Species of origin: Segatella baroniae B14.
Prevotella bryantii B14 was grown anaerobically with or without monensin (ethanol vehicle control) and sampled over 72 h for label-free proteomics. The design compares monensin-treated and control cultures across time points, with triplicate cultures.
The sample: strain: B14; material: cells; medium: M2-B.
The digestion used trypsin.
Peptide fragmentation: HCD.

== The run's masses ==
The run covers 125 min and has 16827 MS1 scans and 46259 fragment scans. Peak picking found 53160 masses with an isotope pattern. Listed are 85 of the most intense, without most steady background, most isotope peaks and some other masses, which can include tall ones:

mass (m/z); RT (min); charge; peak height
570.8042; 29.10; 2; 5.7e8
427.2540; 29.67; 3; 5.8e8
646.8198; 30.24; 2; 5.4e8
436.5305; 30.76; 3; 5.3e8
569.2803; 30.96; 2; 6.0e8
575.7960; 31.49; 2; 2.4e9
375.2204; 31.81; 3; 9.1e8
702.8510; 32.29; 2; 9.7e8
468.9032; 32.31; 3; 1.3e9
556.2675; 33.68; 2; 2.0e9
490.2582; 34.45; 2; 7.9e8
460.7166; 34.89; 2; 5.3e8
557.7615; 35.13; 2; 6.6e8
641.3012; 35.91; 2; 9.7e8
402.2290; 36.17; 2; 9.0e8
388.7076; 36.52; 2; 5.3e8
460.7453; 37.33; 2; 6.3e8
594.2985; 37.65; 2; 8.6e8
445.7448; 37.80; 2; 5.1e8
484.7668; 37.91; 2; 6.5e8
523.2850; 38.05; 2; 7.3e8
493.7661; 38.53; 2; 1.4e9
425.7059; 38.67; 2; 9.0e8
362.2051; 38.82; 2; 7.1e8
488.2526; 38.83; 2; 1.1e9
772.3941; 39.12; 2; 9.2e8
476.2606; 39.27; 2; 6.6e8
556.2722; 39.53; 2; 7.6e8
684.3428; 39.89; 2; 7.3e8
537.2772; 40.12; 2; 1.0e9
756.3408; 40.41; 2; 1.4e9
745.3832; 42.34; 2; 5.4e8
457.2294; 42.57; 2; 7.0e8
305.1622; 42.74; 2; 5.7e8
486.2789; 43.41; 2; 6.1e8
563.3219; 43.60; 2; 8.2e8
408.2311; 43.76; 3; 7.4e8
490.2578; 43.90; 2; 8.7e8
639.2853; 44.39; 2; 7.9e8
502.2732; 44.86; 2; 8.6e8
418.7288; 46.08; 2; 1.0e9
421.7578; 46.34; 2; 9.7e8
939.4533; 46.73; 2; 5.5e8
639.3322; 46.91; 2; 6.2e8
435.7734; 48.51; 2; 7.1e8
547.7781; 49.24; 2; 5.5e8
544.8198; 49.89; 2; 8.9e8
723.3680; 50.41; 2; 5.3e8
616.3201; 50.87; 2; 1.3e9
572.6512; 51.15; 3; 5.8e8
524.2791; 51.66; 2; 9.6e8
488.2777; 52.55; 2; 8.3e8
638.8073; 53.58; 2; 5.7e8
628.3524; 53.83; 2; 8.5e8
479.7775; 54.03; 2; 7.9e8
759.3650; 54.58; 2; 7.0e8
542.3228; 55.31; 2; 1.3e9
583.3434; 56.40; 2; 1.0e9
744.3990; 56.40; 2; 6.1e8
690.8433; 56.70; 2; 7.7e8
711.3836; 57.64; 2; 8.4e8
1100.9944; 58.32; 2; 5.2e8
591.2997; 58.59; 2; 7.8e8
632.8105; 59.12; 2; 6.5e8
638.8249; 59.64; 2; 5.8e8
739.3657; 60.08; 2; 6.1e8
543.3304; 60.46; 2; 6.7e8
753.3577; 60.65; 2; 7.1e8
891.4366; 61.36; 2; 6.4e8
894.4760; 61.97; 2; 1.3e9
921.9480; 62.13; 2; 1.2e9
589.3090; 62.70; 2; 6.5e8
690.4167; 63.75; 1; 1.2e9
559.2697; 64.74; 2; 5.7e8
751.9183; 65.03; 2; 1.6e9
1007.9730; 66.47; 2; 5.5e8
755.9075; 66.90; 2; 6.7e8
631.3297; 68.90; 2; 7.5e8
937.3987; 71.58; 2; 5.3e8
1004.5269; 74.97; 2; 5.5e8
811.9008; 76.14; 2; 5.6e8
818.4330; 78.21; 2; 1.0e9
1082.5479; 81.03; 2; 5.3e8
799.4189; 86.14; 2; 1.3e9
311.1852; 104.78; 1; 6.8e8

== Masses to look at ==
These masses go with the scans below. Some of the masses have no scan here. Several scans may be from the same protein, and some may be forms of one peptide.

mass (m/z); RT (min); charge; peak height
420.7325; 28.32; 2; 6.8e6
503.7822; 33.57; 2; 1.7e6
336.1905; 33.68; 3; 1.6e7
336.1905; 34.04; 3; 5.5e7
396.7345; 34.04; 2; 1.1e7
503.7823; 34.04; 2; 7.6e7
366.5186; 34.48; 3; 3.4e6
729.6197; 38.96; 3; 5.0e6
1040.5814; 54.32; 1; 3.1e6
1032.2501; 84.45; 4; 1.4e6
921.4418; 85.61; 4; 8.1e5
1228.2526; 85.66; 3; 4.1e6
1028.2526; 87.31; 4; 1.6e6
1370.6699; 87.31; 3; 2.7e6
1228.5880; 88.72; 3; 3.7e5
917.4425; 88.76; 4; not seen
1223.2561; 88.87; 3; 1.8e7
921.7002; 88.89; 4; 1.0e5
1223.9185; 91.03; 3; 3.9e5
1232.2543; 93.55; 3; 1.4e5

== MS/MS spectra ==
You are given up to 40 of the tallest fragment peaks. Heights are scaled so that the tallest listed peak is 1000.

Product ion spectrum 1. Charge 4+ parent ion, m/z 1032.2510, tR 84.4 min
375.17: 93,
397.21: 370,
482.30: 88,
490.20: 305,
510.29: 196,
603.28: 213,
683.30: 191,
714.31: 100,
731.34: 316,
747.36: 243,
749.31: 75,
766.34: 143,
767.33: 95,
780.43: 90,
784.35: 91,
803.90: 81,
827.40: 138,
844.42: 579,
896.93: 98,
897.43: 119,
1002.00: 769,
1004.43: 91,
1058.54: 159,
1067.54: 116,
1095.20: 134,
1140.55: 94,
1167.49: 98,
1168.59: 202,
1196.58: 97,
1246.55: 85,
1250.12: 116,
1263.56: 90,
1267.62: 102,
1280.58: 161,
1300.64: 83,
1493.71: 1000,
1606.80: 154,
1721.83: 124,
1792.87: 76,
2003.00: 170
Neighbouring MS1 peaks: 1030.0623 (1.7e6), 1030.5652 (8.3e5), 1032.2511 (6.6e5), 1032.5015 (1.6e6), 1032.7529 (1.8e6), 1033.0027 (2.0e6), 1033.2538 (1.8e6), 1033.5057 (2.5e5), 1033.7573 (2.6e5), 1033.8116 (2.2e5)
Assigned peaks: 1067.54 is y9; 1196.58 is y10; 1267.62 is y11; 1493.71 is y13; 747.36 is y13++; 1606.80 is y14; 803.90 is y14++; 1721.83 is y15; 1792.87 is y16; 896.93 is y16++; 2003.00 is y18; 1002.00 is y18++; 1058.54 is y19++; 1168.59 is y21++; 1250.12 is y22++; 1300.64 is y23++; 375.17 is b3; 490.20 is b4; 603.28 is b5; 731.34 is b6; 844.42 is b7; 714.31 is b6-NH3; 780.43 is b7-CH4SO; 827.40 is b7-NH3; 397.21 is int(PLAD); 510.29 is int(PLADL); 683.30 is int(PLDNNE); 897.43 is y16++ M+1
Candidate: NM[Oxidation]LDIQIPLDNNETYGYLPLADLPEAEYNAEKDVTK 90%
Source protein: Uncharacterized protein (PBR_2624, D8DYX9, Segatella baroniae)

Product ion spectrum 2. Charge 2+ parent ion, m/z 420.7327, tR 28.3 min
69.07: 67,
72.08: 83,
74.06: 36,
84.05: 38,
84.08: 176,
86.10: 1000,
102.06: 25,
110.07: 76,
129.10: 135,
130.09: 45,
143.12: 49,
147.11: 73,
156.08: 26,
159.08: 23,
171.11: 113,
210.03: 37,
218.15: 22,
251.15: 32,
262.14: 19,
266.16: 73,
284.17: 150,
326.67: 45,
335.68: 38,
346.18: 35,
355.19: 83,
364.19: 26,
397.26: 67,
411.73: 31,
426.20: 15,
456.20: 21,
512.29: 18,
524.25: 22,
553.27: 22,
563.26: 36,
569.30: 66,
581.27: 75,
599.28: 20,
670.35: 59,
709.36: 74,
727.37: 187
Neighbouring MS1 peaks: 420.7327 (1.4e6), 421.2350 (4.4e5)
Assigned peaks: 147.11 is y1; 284.17 is y2; 397.26 is y3; 512.29 is y4; 569.30 is y5; 670.35 is y6; 335.68 is y6++; 727.37 is y7; 364.19 is y7++; 171.11 is b2; 129.10 is y1-H2O; 130.09 is y1-NH3; 266.16 is y2-H2O; 326.67 is y6-H2O++; 709.36 is y7-H2O; 355.19 is y7-H2O++; 426.20 is b5-H2O; 143.12 is a2; 411.73 is parent-H2O++; 159.08 is int(GT); 251.15 is int(IH); 74.06 is imm T; 84.08 is imm K-NH3; 86.10 is imm L/I; 110.07 is imm H
Candidate: IGTGDIHK 99%
Source protein: Uncharacterized protein (PBR_2624, D8DYX9, Segatella baroniae)

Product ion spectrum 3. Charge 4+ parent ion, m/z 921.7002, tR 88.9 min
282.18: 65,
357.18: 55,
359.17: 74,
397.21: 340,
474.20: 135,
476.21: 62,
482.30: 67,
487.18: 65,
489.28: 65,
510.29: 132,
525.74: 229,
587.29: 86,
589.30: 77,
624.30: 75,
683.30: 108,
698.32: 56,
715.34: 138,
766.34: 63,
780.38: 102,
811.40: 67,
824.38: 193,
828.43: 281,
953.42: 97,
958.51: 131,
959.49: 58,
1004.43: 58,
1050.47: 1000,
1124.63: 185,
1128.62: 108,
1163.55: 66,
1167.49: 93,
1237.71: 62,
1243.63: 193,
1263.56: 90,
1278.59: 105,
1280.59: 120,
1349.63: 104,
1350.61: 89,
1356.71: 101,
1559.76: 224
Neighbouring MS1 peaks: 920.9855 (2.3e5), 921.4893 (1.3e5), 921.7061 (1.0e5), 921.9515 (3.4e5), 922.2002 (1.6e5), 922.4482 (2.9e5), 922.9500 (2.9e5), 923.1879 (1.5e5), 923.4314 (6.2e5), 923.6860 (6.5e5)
Assigned peaks: 624.30 is y5; 824.38 is y7; 953.42 is y8; 1050.47 is y9; 525.74 is y9++; 1163.55 is y10; 1278.59 is y11; 1349.63 is y12; 1559.76 is y14; 780.38 is y14++; 359.17 is b3; 474.20 is b4; 587.29 is b5; 715.34 is b6; 828.43 is b7; 698.32 is b6-NH3; 811.40 is b7-NH3; 282.18 is int(PLA); 357.18 is int(DIQ); 397.21 is int(PLAD); 510.29 is int(PLADL)
Candidate: NMLDIQIP[Oxidation]LDNNETYGYLPLADLPEAEYNAEK via the M+1 peak 90%
Source protein: Uncharacterized protein (PBR_2624, D8DYX9, Segatella baroniae)

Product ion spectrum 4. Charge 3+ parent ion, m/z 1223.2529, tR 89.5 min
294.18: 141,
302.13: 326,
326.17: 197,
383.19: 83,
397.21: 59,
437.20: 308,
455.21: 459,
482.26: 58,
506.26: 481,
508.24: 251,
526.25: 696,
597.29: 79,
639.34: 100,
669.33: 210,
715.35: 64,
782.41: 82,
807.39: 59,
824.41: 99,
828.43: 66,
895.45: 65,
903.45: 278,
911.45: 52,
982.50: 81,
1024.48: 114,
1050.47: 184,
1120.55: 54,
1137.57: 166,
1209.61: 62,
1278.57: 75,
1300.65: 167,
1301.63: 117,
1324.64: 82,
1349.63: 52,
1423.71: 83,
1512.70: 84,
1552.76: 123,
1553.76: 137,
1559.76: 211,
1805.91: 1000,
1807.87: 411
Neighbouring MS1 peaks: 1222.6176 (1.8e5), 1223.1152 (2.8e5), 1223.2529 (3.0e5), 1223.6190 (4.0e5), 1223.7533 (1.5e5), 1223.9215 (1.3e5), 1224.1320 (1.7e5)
Assigned peaks: 1050.47 is y9; 1278.57 is y11; 1349.63 is y12; 1559.76 is y14; 715.35 is b6; 828.43 is b7
Candidate: NMLDIQIPLDNNETYGYLPLADLPEAEYNAEK via the M+1 peak 40% or NMLDIQIPLDN[Deamidated]NETYGYLPLADLPEAEYNAEK 10% or NMLDIQIPLDNN[Deamidated]ETYGYLPLADLPEAEYNAEK 10% or something unlisted 40%
Deamidation and a 13C precursor both add about 1 Da.
Source protein: Uncharacterized protein (PBR_2624, D8DYX9, Segatella baroniae), if the peptide is right

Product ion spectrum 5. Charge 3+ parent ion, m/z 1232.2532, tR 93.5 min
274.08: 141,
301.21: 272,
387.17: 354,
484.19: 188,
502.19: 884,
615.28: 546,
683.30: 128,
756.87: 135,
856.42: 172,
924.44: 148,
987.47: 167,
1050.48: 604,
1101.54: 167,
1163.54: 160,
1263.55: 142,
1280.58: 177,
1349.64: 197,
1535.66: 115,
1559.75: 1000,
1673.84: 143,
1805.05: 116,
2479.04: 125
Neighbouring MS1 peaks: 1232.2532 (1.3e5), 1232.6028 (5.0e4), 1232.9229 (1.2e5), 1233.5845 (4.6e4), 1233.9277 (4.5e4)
Assigned peaks: 1050.48 is y9; 1163.54 is y10; 1349.64 is y12; 1559.75 is y14; 274.08 is b2; 387.17 is b3; 502.19 is b4; 615.28 is b5; 856.42 is b7; 484.19 is b4-H2O; 683.30 is int(PLDNNE)
Candidate: [Formyl]-NMLDIQIPLDNNETYGYLPLADLPEAEYNAEK 40% or something unlisted 60%
Source protein: Uncharacterized protein (PBR_2624, D8DYX9, Segatella baroniae), if the peptide is right

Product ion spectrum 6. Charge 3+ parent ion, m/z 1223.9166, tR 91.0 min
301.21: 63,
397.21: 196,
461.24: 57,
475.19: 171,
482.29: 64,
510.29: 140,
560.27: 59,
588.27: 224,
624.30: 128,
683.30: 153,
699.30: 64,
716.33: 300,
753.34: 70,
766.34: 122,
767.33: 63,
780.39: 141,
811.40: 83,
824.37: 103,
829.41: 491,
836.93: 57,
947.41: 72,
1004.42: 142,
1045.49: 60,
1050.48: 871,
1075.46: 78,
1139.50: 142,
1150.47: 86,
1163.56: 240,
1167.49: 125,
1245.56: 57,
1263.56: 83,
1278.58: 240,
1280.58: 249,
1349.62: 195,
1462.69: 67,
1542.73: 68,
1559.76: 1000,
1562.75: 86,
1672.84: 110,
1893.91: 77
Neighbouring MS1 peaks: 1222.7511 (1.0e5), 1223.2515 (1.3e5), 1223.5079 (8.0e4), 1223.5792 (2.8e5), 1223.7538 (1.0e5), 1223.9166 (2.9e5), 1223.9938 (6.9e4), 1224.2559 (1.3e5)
Assigned peaks: 461.24 is y4; 624.30 is y5; 753.34 is y6; 824.37 is y7; 1050.48 is y9; 1163.56 is y10; 1278.58 is y11; 1349.62 is y12; 1462.69 is y13; 1559.76 is y14; 780.39 is y14++; 1672.84 is y15; 836.93 is y15++; 475.19 is b4; 588.27 is b5; 716.33 is b6; 829.41 is b7; 1542.73 is y14-NH3; 699.30 is b6-NH3; 811.40 is b7-H2O; 560.27 is a5; 397.21 is int(PLAD); 510.29 is int(PLADL); 683.30 is int(PLDNNE)
Candidate: N[Deamidated]MLDIQIPLDNNETYGYLPLADLPEAEYNAEK via the M+2 peak 90%
Source protein: Uncharacterized protein (PBR_2624, D8DYX9, Segatella baroniae)

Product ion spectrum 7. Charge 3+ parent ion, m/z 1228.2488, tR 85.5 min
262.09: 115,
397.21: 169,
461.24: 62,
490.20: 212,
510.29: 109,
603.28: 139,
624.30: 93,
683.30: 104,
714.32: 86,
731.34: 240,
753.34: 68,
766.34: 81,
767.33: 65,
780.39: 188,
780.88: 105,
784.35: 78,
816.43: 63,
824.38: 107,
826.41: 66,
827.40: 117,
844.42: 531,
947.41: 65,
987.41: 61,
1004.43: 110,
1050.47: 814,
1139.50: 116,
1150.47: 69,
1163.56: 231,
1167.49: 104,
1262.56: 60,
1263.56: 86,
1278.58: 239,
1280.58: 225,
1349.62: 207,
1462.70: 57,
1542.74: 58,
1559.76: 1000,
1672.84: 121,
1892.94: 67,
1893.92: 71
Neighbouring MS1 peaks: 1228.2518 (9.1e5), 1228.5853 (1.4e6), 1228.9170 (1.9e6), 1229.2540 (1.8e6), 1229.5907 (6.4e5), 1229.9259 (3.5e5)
Compared with scan 1, this peptide measures about 443.25 Da lighter. Shared peaks include that scan's b4, b5, b6 and b7. Moved by the same mass: that scan's y9 to 624.30 (y5 here), y10 to 753.34 (y6 here), y11 to 824.38 (y7 here), y13 to 1050.47 (y9 here), y14 to 1163.56 (y10 here).
Assigned peaks: 461.24 is y4; 624.30 is y5; 753.34 is y6; 824.38 is y7; 1050.47 is y9; 1163.56 is y10; 1278.58 is y11; 1349.62 is y12; 1462.70 is y13; 1559.76 is y14; 1672.84 is y15; 1892.94 is y17; 262.09 is b2; 490.20 is b4; 603.28 is b5; 731.34 is b6; 844.42 is b7; 1542.74 is y14-NH3; 714.32 is b6-NH3; 826.41 is b7-H2O; 827.40 is b7-NH3; 816.43 is a7; 397.21 is int(PLAD); 510.29 is int(PLADL); 683.30 is int(PLDNNE)
Candidate: NM[Oxidation]LDIQIPLDNNETYGYLPLADLPEAEYNAEK 99%
Source protein: Uncharacterized protein (PBR_2624, D8DYX9, Segatella baroniae)

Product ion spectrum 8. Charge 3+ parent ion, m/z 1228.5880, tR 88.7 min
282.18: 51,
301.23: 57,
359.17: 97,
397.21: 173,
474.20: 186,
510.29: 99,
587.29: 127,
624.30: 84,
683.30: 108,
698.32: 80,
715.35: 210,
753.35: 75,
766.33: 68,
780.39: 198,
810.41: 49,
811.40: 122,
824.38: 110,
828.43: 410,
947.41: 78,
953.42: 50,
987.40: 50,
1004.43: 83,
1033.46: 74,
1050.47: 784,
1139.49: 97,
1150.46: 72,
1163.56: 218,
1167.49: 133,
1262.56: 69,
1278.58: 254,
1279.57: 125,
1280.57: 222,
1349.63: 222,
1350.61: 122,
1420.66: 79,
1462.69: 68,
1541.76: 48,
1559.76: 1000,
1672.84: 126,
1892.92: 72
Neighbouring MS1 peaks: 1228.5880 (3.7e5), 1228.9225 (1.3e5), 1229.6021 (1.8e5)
Assigned peaks: 624.30 is y5; 753.35 is y6; 824.38 is y7; 953.42 is y8; 1050.47 is y9; 1163.56 is y10; 1278.58 is y11; 1349.63 is y12; 1462.69 is y13; 1559.76 is y14; 780.39 is y14++; 1672.84 is y15; 1892.92 is y17; 359.17 is b3; 474.20 is b4; 587.29 is b5; 715.35 is b6; 828.43 is b7; 1033.46 is y9-NH3; 1541.76 is y14-H2O; 698.32 is b6-NH3; 810.41 is b7-H2O; 811.40 is b7-NH3; 282.18 is int(PLA); 397.21 is int(PLAD); 510.29 is int(PLADL)
Candidate: NMLDIQIP[Oxidation]LDNNETYGYLPLADLPEAEYNAEK via the M+1 peak 99%
Source protein: Uncharacterized protein (PBR_2624, D8DYX9, Segatella baroniae)

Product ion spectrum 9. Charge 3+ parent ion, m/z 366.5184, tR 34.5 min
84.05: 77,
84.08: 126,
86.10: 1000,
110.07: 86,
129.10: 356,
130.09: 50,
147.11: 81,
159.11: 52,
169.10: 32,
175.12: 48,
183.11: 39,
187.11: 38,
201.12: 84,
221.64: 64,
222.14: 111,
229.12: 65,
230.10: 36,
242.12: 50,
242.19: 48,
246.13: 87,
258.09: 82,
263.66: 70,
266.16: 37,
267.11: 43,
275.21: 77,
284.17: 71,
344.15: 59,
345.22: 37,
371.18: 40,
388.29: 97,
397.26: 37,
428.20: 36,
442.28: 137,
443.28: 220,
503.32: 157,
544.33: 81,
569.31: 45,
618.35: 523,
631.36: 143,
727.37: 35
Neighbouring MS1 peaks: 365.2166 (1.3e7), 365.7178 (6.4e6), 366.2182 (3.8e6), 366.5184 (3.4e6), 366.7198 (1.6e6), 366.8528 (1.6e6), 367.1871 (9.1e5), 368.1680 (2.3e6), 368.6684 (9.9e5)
Relative to scan 2, the neutral mass is about 257.08 Da heavier. Recurring here: that scan's y1, y2, y3, y5 and y7. Moved by the same mass: that scan's b2 to 428.20 (b4 here).
Assigned peaks: 147.11 is y1; 284.17 is y2; 397.26 is y3; 569.31 is y5; 727.37 is y7; 258.09 is b2; 371.18 is b3; 428.20 is b4; 129.10 is y1-H2O; 130.09 is y1-NH3; 266.16 is y2-H2O; 230.10 is a2; 84.08 is imm K-NH3; 86.10 is imm L/I; 110.07 is imm H
Candidate: PC[Carbamidomethyl]IGTGDIHK 95%
Source protein: Uncharacterized protein (PBR_2624, D8DYX9, Segatella baroniae)

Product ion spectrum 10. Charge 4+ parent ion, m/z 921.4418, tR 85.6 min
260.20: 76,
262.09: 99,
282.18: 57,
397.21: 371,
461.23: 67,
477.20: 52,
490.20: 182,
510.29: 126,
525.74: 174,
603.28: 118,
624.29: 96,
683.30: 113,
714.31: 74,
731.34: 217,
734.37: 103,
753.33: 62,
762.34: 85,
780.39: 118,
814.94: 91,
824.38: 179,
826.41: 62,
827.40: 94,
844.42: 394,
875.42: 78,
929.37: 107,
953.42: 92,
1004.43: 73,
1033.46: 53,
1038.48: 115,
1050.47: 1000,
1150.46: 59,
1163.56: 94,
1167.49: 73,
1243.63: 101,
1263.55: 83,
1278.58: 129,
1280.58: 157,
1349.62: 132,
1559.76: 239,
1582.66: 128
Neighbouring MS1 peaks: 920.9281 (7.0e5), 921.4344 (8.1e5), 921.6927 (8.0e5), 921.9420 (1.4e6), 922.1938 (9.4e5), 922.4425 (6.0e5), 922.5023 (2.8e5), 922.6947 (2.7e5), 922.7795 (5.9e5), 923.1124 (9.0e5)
Same neutral mass as scan 7, at another charge and at about the same time. The peaks in common include scan 7's y4, y6, y7, y9, y10, y11, y12 and y14.
Assigned peaks: 461.23 is y4; 753.33 is y6; 824.38 is y7; 953.42 is y8; 1050.47 is y9; 525.74 is y9++; 1163.56 is y10; 1278.58 is y11; 1349.62 is y12; 1559.76 is y14; 262.09 is b2; 490.20 is b4; 603.28 is b5; 731.34 is b6; 844.42 is b7; 714.31 is b6-NH3; 826.41 is b7-H2O; 282.18 is int(PLA); 397.21 is int(PLAD); 510.29 is int(PLADL); 683.30 is int(PLDNNE)
Candidate: NM[Oxidation]LDIQIPLDNNETYGYLPLADLPEAEYNAEK 90%
Source protein: Uncharacterized protein (PBR_2624, D8DYX9, Segatella baroniae)

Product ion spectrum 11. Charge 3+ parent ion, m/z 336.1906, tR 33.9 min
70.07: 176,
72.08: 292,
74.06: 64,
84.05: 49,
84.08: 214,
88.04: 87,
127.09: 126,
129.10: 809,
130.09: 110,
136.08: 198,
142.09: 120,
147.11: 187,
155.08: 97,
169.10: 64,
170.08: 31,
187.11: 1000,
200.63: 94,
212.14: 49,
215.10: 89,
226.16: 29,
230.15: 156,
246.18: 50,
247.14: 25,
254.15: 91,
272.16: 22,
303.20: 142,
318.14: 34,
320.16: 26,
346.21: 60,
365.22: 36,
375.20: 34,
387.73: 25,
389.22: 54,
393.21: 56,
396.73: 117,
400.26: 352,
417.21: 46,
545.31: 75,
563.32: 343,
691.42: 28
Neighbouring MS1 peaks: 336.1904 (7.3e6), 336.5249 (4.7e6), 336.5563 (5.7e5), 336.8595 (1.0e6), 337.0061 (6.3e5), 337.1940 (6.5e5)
Assigned peaks: 147.11 is y1; 74.06 is y1++; 246.18 is y2; 303.20 is y3; 400.26 is y4; 200.63 is y4++; 563.32 is y5; 691.42 is y6; 346.21 is y6++; 396.73 is y7++; 215.10 is b2; 129.10 is y1-H2O; 130.09 is y1-NH3; 387.73 is y7-H2O++; 88.04 is a1; 187.11 is a2; 127.09 is int(PG-CO); 155.08 is int(PG); 212.14 is int(TK-H2O); 230.15 is int(TK); 254.15 is int(PGV); 318.14 is int(YPG); 375.20 is int(TKY-H2O); 389.22 is int(KYP); 393.21 is int(TKY); 417.21 is int(YPGV); 70.07 is imm P; 72.08 is imm V; 84.08 is imm K-NH3; 136.08 is imm Y
Candidate: DVTKYPGVK 99%
Source protein: Uncharacterized protein (PBR_2624, D8DYX9, Segatella baroniae)

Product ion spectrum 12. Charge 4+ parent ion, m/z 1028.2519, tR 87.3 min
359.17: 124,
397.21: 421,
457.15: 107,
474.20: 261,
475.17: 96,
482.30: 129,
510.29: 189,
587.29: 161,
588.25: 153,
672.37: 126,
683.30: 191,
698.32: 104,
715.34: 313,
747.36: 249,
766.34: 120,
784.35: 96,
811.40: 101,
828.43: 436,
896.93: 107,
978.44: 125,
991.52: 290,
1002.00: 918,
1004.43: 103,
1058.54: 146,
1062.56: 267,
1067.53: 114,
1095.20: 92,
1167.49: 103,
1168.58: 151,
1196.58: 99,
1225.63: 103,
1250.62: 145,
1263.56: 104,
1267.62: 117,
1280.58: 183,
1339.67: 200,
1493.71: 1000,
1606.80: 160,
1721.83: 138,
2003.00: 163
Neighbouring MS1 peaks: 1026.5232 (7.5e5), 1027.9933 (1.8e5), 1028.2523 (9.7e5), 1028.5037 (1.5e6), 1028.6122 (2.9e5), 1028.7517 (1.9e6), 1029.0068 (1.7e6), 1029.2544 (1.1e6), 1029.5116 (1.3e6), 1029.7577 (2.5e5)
Against scan 1, this peptide measures about 16.00 Da lighter. Recurring here: scan 1's y13++, y14, y15, y16++, y18, y18++, y19++ and y21++. Moved by the same mass: that scan's b3 to 359.17, b4 to 474.20, b5 to 587.29, b6 to 715.34, b7 to 828.43.
Assigned peaks: 1067.53 is y9; 1196.58 is y10; 1493.71 is y13; 747.36 is y13++; 1606.80 is y14; 1721.83 is y15; 896.93 is y16++; 2003.00 is y18; 1002.00 is y18++; 1058.54 is y19++; 1168.58 is y21++; 359.17 is b3; 474.20 is b4; 587.29 is b5; 715.34 is b6; 828.43 is b7; 698.32 is b6-NH3; 811.40 is b7-NH3; 1250.62 is b11-NH3; 397.21 is int(PLAD); 510.29 is int(PLADL); 683.30 is int(PLDNNE)
Candidate: NMLDIQIPLDNNETYGYLPLADLPEAEYNAEKDVTK 90%
Source protein: Uncharacterized protein (PBR_2624, D8DYX9, Segatella baroniae)

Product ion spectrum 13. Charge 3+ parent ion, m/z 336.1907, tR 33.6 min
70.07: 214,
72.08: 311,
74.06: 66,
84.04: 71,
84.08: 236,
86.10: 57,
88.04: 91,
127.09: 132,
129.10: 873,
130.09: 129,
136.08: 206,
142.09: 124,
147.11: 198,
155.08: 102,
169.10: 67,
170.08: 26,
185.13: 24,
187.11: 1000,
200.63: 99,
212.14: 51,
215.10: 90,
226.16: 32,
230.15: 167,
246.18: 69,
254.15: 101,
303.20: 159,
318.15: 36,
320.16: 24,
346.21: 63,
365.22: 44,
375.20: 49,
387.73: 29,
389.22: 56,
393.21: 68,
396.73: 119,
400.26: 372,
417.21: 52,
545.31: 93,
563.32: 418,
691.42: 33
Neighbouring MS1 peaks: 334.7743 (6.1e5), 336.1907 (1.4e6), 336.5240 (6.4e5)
The same precursor as scan 11 and at about the same time. Shared peaks include that scan's y2, y3, y4, y4++, y5, y6, y6++ and y7++.
Assigned peaks: 147.11 is y1; 74.06 is y1++; 246.18 is y2; 303.20 is y3; 400.26 is y4; 200.63 is y4++; 563.32 is y5; 691.42 is y6; 346.21 is y6++; 396.73 is y7++; 215.10 is b2; 129.10 is y1-H2O; 130.09 is y1-NH3; 387.73 is y7-H2O++; 88.04 is a1; 187.11 is a2; 127.09 is int(PG-CO); 155.08 is int(PG); 212.14 is int(TK-H2O); 230.15 is int(TK); 254.15 is int(PGV); 318.15 is int(YPG); 375.20 is int(TKY-H2O); 389.22 is int(KYP); 393.21 is int(TKY); 417.21 is int(YPGV); 70.07 is imm P; 72.08 is imm V; 84.08 is imm K-NH3; 136.08 is imm Y
Candidate: DVTKYPGVK 99%
Source protein: Uncharacterized protein (PBR_2624, D8DYX9, Segatella baroniae)

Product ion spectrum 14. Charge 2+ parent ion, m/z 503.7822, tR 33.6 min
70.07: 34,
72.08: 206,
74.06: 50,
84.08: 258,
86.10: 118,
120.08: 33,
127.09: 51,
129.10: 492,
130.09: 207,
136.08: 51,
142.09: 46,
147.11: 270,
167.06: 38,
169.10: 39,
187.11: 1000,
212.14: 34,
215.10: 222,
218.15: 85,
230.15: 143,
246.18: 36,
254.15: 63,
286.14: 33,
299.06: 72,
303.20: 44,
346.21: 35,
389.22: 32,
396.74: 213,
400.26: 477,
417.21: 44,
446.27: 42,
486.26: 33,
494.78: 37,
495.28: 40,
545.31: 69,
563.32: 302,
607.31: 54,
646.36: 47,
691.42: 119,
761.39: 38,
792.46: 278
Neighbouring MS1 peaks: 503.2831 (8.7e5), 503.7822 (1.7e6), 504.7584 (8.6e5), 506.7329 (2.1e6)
The same neutral mass as scan 11, at another charge and at about the same time. The peaks in common include that scan's y1, y2, y3, y4, y5, y6, y6++ and y7++.
Assigned peaks: 147.11 is y1; 246.18 is y2; 303.20 is y3; 400.26 is y4; 563.32 is y5; 691.42 is y6; 346.21 is y6++; 792.46 is y7; 396.74 is y7++; 446.27 is y8++; 215.10 is b2; 607.31 is b5; 761.39 is b7; 129.10 is y1-H2O; 130.09 is y1-NH3; 187.11 is a2; 494.78 is parent-H2O++; 212.14 is int(TK-H2O); 230.15 is int(TK); 254.15 is int(PGV); 389.22 is int(KYP); 417.21 is int(YPGV); 70.07 is imm P; 72.08 is imm V; 74.06 is imm T; 84.08 is imm K-NH3; 136.08 is imm Y
Candidate: DVTKYPGVK 99%
Source protein: Uncharacterized protein (PBR_2624, D8DYX9, Segatella baroniae)

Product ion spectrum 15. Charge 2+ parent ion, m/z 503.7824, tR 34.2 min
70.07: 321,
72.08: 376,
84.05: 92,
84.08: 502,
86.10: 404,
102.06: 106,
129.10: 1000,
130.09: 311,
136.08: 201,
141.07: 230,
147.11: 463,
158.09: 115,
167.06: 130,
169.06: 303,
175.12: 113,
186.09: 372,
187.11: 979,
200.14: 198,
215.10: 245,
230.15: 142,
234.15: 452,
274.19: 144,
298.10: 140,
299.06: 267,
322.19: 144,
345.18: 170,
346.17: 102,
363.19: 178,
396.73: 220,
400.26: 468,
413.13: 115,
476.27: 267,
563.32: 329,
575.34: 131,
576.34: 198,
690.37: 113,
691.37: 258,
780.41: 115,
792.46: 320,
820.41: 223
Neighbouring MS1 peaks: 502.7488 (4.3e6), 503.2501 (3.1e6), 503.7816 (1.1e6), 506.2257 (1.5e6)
The same neutral mass as scan 13, at another charge. Shared peaks include scan 13's b2, y1, y4, y5 and y7++.
Assigned peaks: 147.11 is y1; 400.26 is y4; 563.32 is y5; 792.46 is y7; 396.73 is y7++; 215.10 is b2; 129.10 is y1-H2O; 130.09 is y1-NH3; 187.11 is a2; 70.07 is imm P; 72.08 is imm V; 84.08 is imm K-NH3; 136.08 is imm Y
Candidate: DVTKYPGVK 99%
Source protein: Uncharacterized protein (PBR_2624, D8DYX9, Segatella baroniae)
Another precursor seems to contribute: ANEDVLESK (2+), giving 186.09 is b2; 234.15 is y2; 363.19 is y3; 476.27 is y4; 575.34 is y5; 690.37 is y6

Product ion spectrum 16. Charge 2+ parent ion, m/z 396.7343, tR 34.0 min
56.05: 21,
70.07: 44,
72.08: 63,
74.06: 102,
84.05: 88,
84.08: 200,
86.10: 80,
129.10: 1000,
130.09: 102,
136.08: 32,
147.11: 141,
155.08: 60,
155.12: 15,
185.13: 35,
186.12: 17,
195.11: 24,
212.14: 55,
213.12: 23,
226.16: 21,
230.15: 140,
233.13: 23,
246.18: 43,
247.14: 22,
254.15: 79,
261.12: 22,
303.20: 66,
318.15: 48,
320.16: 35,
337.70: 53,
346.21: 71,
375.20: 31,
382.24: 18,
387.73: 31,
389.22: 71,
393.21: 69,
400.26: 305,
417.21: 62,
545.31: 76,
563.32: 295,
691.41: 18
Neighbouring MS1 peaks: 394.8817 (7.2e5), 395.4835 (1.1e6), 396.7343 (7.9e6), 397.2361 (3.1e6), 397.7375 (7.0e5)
Compared with scan 14, this peptide measures about 214.10 Da lighter. Shared peaks include scan 14's y1, y2, y3, y4, y5, y6 and y6++. Moved by the same mass: that scan's b5 to 393.21 (b3 here).
Assigned peaks: 147.11 is y1; 246.18 is y2; 303.20 is y3; 400.26 is y4; 563.32 is y5; 691.41 is y6; 346.21 is y6++; 230.15 is b2; 393.21 is b3; 129.10 is y1-H2O; 130.09 is y1-NH3; 382.24 is y4-H2O; 337.70 is y6-NH3++; 212.14 is b2-H2O; 213.12 is b2-NH3; 375.20 is b3-H2O; 74.06 is a1; 387.73 is parent-H2O++; 155.08 is int(PG); 233.13 is int(YP-CO); 254.15 is int(PGV); 261.12 is int(YP); 318.15 is int(YPG); 389.22 is int(KYP); 417.21 is int(YPGV); 70.07 is imm P; 72.08 is imm V; 84.08 is imm K-NH3; 136.08 is imm Y
Candidate: TKYPGVK 99%
Source protein: Uncharacterized protein (PBR_2624, D8DYX9, Segatella baroniae)

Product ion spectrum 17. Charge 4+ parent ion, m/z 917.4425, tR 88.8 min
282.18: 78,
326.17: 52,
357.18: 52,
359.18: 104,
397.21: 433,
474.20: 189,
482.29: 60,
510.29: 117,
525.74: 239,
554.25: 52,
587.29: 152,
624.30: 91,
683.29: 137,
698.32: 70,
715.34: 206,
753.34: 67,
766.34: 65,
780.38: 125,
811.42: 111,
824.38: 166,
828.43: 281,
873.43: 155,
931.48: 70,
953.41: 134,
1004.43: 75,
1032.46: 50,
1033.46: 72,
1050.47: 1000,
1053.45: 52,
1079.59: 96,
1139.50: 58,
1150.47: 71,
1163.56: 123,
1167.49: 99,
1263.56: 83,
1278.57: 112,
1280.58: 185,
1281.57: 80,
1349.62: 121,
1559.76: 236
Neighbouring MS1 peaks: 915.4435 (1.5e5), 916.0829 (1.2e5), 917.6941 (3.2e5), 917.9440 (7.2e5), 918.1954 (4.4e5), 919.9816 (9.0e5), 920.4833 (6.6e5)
Relative to scan 7, the neutral mass is about 15.98 Da lighter. Shared peaks include that scan's y5, y6, y7, y9, y10, y11, y12 and y14. Shifted by that mass: that scan's b4 to 474.20, b5 to 587.29, b6 to 715.34, b7 to 828.43.
Assigned peaks: 624.30 is y5; 753.34 is y6; 824.38 is y7; 953.41 is y8; 1050.47 is y9; 525.74 is y9++; 1163.56 is y10; 1278.57 is y11; 1349.62 is y12; 1559.76 is y14; 780.38 is y14++; 359.18 is b3; 474.20 is b4; 587.29 is b5; 715.34 is b6; 828.43 is b7; 1032.46 is y9-H2O; 1033.46 is y9-NH3; 698.32 is b6-NH3; 282.18 is int(PLA); 326.17 is int(PLD); 357.18 is int(DIQ); 397.21 is int(PLAD); 510.29 is int(PLADL); 554.25 is int(PLDNN)
Candidate: NMLDIQIPLDNNETYGYLPLADLPEAEYNAEK 90%
Source protein: Uncharacterized protein (PBR_2624, D8DYX9, Segatella baroniae)

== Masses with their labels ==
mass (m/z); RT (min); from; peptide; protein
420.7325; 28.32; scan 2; IGTGDIHK; Uncharacterized protein (D8DYX9)
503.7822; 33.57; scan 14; DVTKYPGVK; Uncharacterized protein (D8DYX9)
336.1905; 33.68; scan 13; DVTKYPGVK; Uncharacterized protein (D8DYX9)
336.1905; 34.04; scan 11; DVTKYPGVK; Uncharacterized protein (D8DYX9)
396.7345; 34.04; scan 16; TKYPGVK; Uncharacterized protein (D8DYX9)
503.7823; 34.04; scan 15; DVTKYPGVK; Uncharacterized protein (D8DYX9)
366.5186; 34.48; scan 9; PC[Carbamidomethyl]IGTGDIHK; Uncharacterized protein (D8DYX9)
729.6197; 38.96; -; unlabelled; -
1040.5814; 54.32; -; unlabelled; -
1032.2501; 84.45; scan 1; NM[Oxidation]LDIQIPLDNNETYGYLPLADLPEAEYNAEKDVTK; Uncharacterized protein (D8DYX9)
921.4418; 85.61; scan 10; NM[Oxidation]LDIQIPLDNNETYGYLPLADLPEAEYNAEK; Uncharacterized protein (D8DYX9)
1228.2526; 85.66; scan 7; NM[Oxidation]LDIQIPLDNNETYGYLPLADLPEAEYNAEK; Uncharacterized protein (D8DYX9)
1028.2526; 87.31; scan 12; NMLDIQIPLDNNETYGYLPLADLPEAEYNAEKDVTK; Uncharacterized protein (D8DYX9)
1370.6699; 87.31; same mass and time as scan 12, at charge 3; NMLDIQIPLDNNETYGYLPLADLPEAEYNAEKDVTK; Uncharacterized protein (D8DYX9)
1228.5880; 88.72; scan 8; NMLDIQIP[Oxidation]LDNNETYGYLPLADLPEAEYNAEK via the M+1 peak; Uncharacterized protein (D8DYX9)
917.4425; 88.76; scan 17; NMLDIQIPLDNNETYGYLPLADLPEAEYNAEK; Uncharacterized protein (D8DYX9)
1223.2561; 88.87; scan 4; NMLDIQIPLDNNETYGYLPLADLPEAEYNAEK via the M+1 peak (only a guess); Uncharacterized protein (D8DYX9), if the peptide is right
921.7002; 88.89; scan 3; NMLDIQIP[Oxidation]LDNNETYGYLPLADLPEAEYNAEK via the M+1 peak; Uncharacterized protein (D8DYX9)
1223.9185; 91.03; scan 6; N[Deamidated]MLDIQIPLDNNETYGYLPLADLPEAEYNAEK via the M+2 peak; Uncharacterized protein (D8DYX9)
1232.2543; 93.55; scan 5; [Formyl]-NMLDIQIPLDNNETYGYLPLADLPEAEYNAEK (only a guess); Uncharacterized protein (D8DYX9), if the peptide is right

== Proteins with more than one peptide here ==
- Scans 1, 2, 3, 6, 7, 8, 9, 10, 11, 12, 13, 14, 15, 16 and 17: 6 peptides of Uncharacterized protein (PBR_2624, D8DYX9, Segatella baroniae). These scans cover residues 68-108 and 131-140 of its 147 residues. Scans 4 and 5 may belong here too.